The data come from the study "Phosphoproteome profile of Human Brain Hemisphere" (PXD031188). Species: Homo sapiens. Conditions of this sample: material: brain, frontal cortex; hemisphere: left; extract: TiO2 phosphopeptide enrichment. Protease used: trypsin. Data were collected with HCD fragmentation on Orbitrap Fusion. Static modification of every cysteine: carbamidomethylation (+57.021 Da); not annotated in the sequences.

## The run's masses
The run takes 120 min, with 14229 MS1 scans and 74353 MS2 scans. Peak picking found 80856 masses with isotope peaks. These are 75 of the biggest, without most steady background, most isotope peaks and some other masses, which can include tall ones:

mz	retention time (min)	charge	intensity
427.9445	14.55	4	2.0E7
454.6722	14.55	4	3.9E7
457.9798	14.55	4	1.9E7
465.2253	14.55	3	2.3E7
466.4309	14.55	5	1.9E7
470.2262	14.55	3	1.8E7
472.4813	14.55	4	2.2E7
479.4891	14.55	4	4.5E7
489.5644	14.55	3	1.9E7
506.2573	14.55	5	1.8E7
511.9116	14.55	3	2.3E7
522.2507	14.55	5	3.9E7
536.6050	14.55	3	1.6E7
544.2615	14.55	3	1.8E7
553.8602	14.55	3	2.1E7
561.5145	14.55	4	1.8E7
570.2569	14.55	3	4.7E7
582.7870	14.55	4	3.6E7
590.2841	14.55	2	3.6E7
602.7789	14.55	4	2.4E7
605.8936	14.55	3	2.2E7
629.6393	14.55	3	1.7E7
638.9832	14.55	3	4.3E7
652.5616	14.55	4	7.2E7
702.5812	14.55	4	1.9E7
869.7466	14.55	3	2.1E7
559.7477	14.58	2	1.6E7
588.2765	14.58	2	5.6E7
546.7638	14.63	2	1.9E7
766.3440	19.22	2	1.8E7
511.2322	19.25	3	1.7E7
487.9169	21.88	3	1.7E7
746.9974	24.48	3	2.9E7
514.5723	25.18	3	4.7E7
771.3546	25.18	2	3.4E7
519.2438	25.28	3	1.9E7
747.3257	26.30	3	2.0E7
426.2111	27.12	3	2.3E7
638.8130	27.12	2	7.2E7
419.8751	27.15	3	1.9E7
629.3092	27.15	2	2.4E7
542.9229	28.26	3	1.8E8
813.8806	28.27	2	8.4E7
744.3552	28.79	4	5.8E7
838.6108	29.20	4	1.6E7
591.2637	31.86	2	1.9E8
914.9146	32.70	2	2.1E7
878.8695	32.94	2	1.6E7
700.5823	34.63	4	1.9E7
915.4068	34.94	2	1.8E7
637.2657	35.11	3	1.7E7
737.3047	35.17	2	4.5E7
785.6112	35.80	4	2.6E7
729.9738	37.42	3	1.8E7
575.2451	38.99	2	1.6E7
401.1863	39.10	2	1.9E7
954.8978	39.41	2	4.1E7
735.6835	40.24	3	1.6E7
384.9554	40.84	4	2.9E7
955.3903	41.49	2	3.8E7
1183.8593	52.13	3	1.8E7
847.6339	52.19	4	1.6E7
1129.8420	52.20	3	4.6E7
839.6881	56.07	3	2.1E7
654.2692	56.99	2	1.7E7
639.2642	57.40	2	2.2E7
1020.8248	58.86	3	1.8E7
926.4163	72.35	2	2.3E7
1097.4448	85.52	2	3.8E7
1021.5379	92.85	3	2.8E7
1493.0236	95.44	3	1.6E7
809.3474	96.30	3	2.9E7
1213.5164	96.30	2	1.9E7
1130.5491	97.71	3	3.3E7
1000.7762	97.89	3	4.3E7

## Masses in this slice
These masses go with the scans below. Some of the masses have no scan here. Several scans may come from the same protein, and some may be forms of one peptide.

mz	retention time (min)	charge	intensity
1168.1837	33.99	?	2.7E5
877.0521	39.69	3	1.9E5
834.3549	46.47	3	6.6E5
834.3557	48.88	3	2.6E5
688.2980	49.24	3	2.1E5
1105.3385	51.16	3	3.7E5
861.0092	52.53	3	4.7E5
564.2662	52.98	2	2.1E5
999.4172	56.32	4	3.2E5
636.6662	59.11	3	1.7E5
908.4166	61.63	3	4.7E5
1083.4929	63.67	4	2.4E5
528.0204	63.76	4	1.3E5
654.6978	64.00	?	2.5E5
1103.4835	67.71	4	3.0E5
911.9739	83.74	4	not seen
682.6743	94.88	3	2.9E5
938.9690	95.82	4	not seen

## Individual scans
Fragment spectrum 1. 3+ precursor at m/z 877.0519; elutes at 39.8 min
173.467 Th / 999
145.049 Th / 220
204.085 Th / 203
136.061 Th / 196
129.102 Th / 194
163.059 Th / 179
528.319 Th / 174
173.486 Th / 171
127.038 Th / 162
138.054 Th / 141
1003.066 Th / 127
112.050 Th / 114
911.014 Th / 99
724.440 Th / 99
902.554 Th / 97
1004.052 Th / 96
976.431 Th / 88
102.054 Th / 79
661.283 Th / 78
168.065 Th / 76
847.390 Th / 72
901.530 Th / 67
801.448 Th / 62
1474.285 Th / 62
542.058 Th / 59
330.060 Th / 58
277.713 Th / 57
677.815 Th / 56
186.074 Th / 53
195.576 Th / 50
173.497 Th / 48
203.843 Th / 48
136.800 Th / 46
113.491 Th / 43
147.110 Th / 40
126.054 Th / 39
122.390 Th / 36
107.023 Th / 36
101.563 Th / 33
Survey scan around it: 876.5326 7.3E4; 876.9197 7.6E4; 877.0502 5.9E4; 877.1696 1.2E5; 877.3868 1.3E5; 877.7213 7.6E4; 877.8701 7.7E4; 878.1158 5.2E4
Proposed peptide: REPYDSVEESSESENS[Phospho]PVPQRK [uncertain]; alternatively REPYDSVEESSES[Phospho]ENSPVPQRK [outside chance]; alternatively REPYDSVEES[Phospho]SESENSPVPQRK [outside chance]; alternatively REPYDSVEESS[Phospho]ESENSPVPQRK [outside chance]
The fragments leave the site open.
Peak identities (best match):
102.054  imm(E)
129.102  y1-H2O
147.110  y1
528.319  y4
661.283  b5
724.440  y6
847.390  b7
976.431  b8

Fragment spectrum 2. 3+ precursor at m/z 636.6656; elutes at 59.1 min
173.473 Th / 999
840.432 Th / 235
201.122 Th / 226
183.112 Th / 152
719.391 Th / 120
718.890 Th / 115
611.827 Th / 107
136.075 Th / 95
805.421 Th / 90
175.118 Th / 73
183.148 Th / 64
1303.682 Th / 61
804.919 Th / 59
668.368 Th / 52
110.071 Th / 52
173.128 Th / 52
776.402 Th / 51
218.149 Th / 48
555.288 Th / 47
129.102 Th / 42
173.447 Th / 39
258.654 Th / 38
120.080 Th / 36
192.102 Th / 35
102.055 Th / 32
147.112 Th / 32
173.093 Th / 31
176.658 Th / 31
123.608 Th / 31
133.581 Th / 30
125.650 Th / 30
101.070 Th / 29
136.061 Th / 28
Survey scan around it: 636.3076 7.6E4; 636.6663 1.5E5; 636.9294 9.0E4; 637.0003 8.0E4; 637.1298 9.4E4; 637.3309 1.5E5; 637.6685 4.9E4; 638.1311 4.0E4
Proposed peptide: EVAGDTIIFRDTQISSR [secure]
Peak identities:
101.070  imm(Q)
102.055  a1
120.080  imm(F)
175.118  y1
201.122  a2
555.288  y9++
611.827  y10++
668.368  y11++
718.890  y12++
719.391  y12++ isotope
776.402  y13++
804.919  y14++
805.421  y14++ isotope
840.432  y15++

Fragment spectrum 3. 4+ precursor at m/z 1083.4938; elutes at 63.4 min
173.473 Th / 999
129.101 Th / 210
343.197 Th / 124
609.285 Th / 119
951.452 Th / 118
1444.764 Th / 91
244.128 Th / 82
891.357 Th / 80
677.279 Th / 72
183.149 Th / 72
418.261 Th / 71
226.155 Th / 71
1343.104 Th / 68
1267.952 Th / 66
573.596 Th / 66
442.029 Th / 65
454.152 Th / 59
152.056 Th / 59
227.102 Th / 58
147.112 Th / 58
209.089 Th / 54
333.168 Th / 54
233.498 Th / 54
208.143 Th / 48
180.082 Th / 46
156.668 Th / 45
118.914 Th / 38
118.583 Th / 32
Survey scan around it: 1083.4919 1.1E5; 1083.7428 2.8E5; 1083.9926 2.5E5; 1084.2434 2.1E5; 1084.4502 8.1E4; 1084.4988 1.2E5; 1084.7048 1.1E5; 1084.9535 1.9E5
Proposed peptide: KDVPLGPEDPKEEDGSFDYS[Phospho]DEDNKPLQGSQTSLDGTIK [outside chance]; alternatively KDVPLGPEDPKEEDGS[Phospho]FDYSDEDNKPLQGSQTSLDGTIK [outside chance]; alternatively KDVPLGPEDPKEEDGSFDY[Phospho]SDEDNKPLQGSQTSLDGTIK [outside chance]; alternatively KDVPLGPEDPKEEDGSFDYSDEDNKPLQGSQTS[Phospho]LDGTIK [outside chance]
The fragments leave the site open.
Peak identities (best match):
129.101  y1-H2O
147.112  y1
227.102  b2-NH3
244.128  b2
343.197  b3
418.261  y4
1444.764  y14

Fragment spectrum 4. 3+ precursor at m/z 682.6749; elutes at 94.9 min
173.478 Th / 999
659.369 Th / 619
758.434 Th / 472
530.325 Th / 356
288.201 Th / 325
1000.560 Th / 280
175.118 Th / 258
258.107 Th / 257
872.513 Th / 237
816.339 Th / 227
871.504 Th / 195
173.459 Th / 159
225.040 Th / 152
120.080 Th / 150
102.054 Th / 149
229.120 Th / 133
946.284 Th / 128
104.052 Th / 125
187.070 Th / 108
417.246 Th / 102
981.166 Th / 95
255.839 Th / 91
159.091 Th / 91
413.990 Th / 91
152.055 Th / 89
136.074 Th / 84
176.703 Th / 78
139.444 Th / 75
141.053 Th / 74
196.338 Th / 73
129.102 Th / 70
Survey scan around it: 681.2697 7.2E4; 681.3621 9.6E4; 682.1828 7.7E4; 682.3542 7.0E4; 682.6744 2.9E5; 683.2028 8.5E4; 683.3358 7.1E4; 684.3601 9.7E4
Proposed peptide: ADAVQDSEMVELVELEIR [secure]
Peak identities:
102.054  imm(E)
104.052  imm(M)
175.118  y1
187.070  b2
258.107  b3
288.201  y2
417.246  y3
530.325  y4
659.369  y5
758.434  y6
816.339  b8
1000.560  y8

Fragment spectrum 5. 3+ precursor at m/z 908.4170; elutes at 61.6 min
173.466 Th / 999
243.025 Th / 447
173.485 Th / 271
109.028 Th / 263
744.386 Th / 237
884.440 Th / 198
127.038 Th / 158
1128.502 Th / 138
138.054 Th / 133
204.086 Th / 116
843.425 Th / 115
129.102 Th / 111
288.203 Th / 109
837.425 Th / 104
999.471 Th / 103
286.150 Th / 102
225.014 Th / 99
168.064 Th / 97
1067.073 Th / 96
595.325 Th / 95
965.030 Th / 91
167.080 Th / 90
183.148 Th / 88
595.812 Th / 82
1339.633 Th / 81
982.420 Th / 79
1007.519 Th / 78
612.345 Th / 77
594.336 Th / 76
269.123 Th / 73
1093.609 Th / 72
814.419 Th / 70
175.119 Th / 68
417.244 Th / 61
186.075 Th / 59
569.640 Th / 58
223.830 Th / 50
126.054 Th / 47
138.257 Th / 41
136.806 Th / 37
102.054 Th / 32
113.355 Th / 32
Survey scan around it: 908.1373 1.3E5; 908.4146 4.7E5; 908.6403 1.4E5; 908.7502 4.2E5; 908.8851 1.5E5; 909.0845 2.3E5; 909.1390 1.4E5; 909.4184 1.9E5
Proposed peptide: ERPKTPPSNLS[Phospho]PIEDAS[Phospho]PTEELR [probable]
Peak identities:
102.054  a1
175.119  y1
269.123  b2-NH3
286.150  b2
288.203  y2
417.244  y3
594.336  b5-H2O
612.345  b5
744.386  y6
884.440  y8-H3PO4
982.420  y8
999.471  y9-H3PO4
1007.519  b9
1128.502  y10-H3PO4

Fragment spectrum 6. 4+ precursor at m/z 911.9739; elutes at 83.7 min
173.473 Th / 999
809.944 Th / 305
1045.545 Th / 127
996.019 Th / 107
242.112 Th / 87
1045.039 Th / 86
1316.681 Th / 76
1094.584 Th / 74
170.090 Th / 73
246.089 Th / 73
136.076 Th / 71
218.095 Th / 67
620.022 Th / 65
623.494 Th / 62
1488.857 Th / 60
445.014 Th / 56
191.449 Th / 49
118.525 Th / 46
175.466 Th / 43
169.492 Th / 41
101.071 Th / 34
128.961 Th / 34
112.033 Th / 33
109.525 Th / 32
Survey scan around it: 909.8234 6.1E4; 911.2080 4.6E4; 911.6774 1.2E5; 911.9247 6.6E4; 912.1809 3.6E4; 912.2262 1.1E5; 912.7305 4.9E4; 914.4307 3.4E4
Proposed peptide: NMITGTAPLDGCILVVAANDGPMPQTREHLLLAR [uncertain]
Peak identities:
101.071  imm(Q)
218.095  a2
246.089  b2
809.944  y14++
1045.039  y19++
1045.545  y19++ isotope
1094.584  y20++

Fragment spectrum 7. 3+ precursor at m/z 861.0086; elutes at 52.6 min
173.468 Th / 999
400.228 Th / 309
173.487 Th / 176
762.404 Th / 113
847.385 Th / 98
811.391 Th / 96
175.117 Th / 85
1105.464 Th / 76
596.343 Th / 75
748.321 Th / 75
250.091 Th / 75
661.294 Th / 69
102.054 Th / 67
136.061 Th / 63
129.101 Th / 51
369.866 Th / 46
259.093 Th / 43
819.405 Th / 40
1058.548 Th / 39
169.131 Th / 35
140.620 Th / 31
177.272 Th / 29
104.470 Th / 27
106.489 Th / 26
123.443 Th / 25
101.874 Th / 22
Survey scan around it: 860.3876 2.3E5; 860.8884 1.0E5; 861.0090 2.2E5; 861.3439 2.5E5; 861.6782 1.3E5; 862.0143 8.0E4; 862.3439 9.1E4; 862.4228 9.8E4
Proposed peptide: REPYDSVEESS[Phospho]ESENS[Phospho]PVPQR [outside chance]; alternatively REPYDSVEESSES[Phospho]ENS[Phospho]PVPQR [outside chance]; alternatively REPYDSVEES[Phospho]SESENS[Phospho]PVPQR [outside chance]; alternatively REPYDSVEESS[Phospho]ES[Phospho]ENSPVPQR [outside chance]
The fragments leave the site open.
Peak identities (best match):
102.054  imm(E)
175.117  y1
400.228  y3
596.343  y5
661.294  b5
748.321  b6
847.385  b7
1105.464  b9

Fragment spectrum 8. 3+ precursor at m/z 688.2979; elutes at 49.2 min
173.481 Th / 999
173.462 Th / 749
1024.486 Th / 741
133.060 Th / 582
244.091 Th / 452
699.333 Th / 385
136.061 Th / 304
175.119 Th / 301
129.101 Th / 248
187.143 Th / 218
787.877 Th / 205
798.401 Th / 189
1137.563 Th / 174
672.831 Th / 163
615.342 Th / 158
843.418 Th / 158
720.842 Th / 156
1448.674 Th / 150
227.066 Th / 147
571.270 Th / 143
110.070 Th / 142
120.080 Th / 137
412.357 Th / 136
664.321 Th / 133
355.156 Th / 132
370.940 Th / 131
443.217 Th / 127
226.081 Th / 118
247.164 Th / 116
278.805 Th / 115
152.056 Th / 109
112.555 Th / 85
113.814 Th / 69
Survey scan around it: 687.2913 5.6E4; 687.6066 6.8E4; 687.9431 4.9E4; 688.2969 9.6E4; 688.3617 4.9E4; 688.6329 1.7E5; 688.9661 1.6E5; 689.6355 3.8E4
Proposed peptide: DQFGS[Phospho]SHSLPEVQQHMR [uncertain]; alternatively DQFGSS[Phospho]HSLPEVQQHMR [outside chance]; alternatively DQFGSSHS[Phospho]LPEVQQHMR [outside chance]
The fragments leave the site open.
Peak identities (best match):
110.070  imm(H)
120.080  imm(F)
175.119  y1
226.081  b2-H2O
227.066  b2-NH3
244.091  b2
443.217  y3
571.270  y4
672.831  y11-NH3++
699.333  y5
787.877  y14-H3PO4++
798.401  y6
1024.486  y8

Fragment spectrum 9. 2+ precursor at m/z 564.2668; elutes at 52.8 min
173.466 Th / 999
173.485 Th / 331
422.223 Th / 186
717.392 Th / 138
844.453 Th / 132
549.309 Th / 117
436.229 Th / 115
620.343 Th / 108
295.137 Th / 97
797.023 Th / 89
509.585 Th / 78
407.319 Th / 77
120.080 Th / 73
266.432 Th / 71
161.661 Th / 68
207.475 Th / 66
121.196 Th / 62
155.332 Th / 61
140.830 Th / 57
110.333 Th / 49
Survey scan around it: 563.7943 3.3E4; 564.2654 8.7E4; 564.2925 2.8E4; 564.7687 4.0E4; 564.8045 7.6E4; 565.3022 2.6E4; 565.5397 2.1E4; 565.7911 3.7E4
Proposed peptide: AATS[Phospho]PALFNR [favoured]; alternatively AAT[Phospho]SPALFNR [outside chance]
The fragments leave the site open.
Peak identities (best match):
120.080  imm(F)
436.229  y3
549.309  y4
620.343  y5
717.392  y6

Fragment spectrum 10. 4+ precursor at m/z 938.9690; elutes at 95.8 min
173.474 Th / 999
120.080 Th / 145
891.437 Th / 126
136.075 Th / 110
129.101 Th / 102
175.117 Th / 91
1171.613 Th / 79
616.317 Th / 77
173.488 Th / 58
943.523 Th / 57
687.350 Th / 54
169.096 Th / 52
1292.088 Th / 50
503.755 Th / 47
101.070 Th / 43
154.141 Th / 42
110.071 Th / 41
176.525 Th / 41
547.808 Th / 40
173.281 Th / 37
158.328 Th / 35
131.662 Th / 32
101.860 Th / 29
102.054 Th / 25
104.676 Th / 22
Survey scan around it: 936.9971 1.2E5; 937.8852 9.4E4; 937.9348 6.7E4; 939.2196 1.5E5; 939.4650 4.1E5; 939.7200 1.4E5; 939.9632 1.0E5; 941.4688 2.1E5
Proposed peptide: TKEQVMLLIDIELAYMNTNHEDFIGFANAQQR [uncertain]
Peak identities:
101.070  imm(Q)
102.054  imm(E)
110.071  imm(H)
120.080  imm(F)
136.075  imm(Y)
175.117  y1
616.317  y5
687.350  y6
891.437  y8
943.523  b8

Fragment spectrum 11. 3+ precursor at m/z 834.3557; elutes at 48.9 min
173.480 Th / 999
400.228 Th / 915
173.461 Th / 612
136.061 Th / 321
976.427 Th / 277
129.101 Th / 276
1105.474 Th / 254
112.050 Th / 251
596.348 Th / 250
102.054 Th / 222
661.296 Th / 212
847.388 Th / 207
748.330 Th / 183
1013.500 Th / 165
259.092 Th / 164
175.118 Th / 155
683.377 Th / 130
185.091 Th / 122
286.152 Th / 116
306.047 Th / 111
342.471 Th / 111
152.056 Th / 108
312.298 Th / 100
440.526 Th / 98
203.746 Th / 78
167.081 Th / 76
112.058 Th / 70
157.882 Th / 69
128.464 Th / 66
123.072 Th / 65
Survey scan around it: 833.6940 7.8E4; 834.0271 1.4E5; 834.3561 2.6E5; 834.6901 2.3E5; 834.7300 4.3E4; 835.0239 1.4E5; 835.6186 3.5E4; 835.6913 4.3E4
Proposed peptide: REPYDSVEESS[Phospho]ESENSPVPQR [uncertain]; alternatively REPYDSVEES[Phospho]SESENSPVPQR [uncertain]
The fragments leave the site open.
Peak identities (best match):
102.054  imm(E)
167.081  SP-H2O internal
175.118  y1
185.091  SP internal
259.092  EE internal
286.152  b2
400.228  y3
596.348  y5
661.296  b5
683.377  y6
748.330  b6
847.388  b7
976.427  b8
1013.500  y9
1105.474  b9

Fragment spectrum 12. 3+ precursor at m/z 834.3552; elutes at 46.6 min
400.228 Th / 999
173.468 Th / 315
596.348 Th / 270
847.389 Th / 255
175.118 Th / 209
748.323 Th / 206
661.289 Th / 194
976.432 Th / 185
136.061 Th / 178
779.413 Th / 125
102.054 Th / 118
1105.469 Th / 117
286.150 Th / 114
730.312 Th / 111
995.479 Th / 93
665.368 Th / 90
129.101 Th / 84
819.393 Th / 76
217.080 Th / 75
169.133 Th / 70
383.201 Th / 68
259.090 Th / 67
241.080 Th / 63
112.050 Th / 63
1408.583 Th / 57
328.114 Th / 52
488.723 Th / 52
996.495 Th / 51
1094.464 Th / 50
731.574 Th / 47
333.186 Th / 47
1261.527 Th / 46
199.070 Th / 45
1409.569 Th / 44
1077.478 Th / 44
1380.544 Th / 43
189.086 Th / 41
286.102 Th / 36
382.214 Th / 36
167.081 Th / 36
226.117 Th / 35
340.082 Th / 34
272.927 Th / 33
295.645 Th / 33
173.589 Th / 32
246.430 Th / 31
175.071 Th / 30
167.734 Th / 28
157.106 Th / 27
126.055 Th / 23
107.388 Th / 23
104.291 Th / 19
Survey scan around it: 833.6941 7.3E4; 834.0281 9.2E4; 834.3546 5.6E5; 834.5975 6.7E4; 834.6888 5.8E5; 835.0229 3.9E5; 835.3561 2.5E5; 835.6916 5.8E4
Proposed peptide: REPYDSVEESSESENS[Phospho]PVPQR [secure]
Peak identities:
102.054  imm(E)
157.106  y1-H2O
175.071  SS internal
175.118  y1
189.086  ES-CO internal
199.070  ES-H2O internal
217.080  ES internal
226.117  PQ internal
241.080  EE-H2O internal
259.090  EE internal
286.150  b2
333.186  y6-H3PO4++
382.214  y3-H2O
383.201  b3
400.228  y3
488.723  b8++
596.348  y5
661.289  b5
665.368  y6-H3PO4
730.312  b6-H2O
748.323  b6
779.413  y7-H3PO4
819.393  a7
847.389  b7
976.432  b8
995.479  y9-H3PO4
1077.478  a9
1105.469  b9
1261.527  b11-H2O
1408.583  b12

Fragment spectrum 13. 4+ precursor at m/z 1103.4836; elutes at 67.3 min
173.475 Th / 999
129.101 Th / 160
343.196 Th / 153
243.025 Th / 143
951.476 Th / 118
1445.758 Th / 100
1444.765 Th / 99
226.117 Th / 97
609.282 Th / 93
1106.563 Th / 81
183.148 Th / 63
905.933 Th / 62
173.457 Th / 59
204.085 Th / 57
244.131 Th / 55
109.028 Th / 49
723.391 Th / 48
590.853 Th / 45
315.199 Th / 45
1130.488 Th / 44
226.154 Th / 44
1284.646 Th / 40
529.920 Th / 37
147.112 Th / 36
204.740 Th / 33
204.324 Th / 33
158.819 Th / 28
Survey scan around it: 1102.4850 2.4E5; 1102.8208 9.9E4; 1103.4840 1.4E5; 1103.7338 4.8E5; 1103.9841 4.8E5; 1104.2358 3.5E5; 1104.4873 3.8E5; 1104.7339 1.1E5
Proposed peptide: KDVPLGPEDPKEEDGS[Phospho]FDYS[Phospho]DEDNKPLQGSQTSLDGTIK [outside chance]; alternatively KDVPLGPEDPKEEDGSFDY[Phospho]S[Phospho]DEDNKPLQGSQTSLDGTIK [outside chance]; alternatively KDVPLGPEDPKEEDGS[Phospho]FDY[Phospho]SDEDNKPLQGSQTSLDGTIK [outside chance]
The fragments leave the site open.
Peak identities (best match):
129.101  y1-H2O
147.112  y1
226.117  b2-H2O
244.131  b2
315.199  a3
343.196  b3
609.282  PLGPED internal
951.476  b9
1106.563  y11
1444.765  y14
1445.758  y14 isotope

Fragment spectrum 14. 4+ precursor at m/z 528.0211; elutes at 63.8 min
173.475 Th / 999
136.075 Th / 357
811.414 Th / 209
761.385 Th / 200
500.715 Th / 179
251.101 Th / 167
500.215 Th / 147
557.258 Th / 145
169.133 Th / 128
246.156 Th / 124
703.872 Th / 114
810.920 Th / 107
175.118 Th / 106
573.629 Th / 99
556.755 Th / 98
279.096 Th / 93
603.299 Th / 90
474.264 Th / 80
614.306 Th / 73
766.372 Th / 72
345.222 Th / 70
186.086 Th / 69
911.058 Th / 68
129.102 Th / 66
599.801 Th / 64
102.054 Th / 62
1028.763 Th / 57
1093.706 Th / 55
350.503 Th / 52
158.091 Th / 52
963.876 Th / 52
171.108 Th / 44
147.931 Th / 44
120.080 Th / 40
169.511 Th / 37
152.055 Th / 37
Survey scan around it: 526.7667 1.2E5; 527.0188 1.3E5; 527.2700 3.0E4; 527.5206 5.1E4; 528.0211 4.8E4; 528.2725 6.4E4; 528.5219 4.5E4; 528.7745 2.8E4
Proposed peptide: DYIPVDQEELRDYVKAR [probable]
Peak identities:
102.054  imm(E)
136.075  imm(Y)
158.091  y1-NH3
175.118  y1
246.156  y2
251.101  a2
279.096  b2
703.872  y11++
761.385  y12++
810.920  y13++

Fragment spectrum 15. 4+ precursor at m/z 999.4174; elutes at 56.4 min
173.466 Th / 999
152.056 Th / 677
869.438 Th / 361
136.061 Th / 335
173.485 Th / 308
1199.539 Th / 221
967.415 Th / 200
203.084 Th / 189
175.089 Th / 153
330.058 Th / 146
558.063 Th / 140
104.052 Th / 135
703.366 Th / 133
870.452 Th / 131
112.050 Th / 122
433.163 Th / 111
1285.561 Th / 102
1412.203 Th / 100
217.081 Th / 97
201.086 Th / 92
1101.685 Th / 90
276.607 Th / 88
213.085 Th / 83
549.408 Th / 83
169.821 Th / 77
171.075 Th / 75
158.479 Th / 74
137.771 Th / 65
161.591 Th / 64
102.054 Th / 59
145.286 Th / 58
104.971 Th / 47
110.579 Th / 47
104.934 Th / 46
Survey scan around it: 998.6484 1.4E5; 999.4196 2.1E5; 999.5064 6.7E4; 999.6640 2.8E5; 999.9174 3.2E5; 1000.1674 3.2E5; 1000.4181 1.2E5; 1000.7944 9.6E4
Proposed peptide: not identified

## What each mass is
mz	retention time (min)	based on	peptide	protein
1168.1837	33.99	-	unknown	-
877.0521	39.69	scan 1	REPYDSVEESSESENS[Phospho]PVPQRK (site uncertain)	PCLO
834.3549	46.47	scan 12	REPYDSVEESSESENS[Phospho]PVPQR	PCLO
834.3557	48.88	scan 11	REPYDSVEESS[Phospho]ESENSPVPQR (site uncertain)	PCLO
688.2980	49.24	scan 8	DQFGS[Phospho]SHSLPEVQQHMR (site uncertain)	PCLO
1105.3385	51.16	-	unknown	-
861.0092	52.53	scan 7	REPYDSVEESS[Phospho]ESENS[Phospho]PVPQR (only a guess)	PCLO, if the peptide is right
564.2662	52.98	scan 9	AATS[Phospho]PALFNR (site uncertain)	DYNC1H1
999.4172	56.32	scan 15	unknown	-
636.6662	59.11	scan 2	EVAGDTIIFRDTQISSR	NFASC
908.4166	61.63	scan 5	ERPKTPPSNLS[Phospho]PIEDAS[Phospho]PTEELR	PCLO
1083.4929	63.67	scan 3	KDVPLGPEDPKEEDGSFDYS[Phospho]DEDNKPLQGSQTSLDGTIK (only a guess)	NFASC, if the peptide is right
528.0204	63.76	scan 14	DYIPVDQEELRDYVKAR	DYNC1H1
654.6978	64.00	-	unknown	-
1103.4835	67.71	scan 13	KDVPLGPEDPKEEDGS[Phospho]FDYS[Phospho]DEDNKPLQGSQTSLDGTIK (only a guess)	NFASC, if the peptide is right
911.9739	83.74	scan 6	NMITGTAPLDGCILVVAANDGPMPQTREHLLLAR (uncertain)	TUFM, if the peptide is right
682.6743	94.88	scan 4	ADAVQDSEMVELVELEIR	TUFM
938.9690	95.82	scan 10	TKEQVMLLIDIELAYMNTNHEDFIGFANAQQR (uncertain)	DNM1, if the peptide is right

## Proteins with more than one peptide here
- Scans 1, 5, 8, 11 and 12: 4 peptides of Protein piccolo (PCLO, Q9Y6V0). These scans cover residues 1507-1528, 1821-1843 and 4390-4406 of its 5142 residues. Scan 7 may belong here too.
- Scans 9 and 14: 2 peptides of Cytoplasmic dynein 1 heavy chain 1 (DYNC1H1, Q14204). These scans cover residues 2880-2896 and 3079-3088 of its 4646 residues.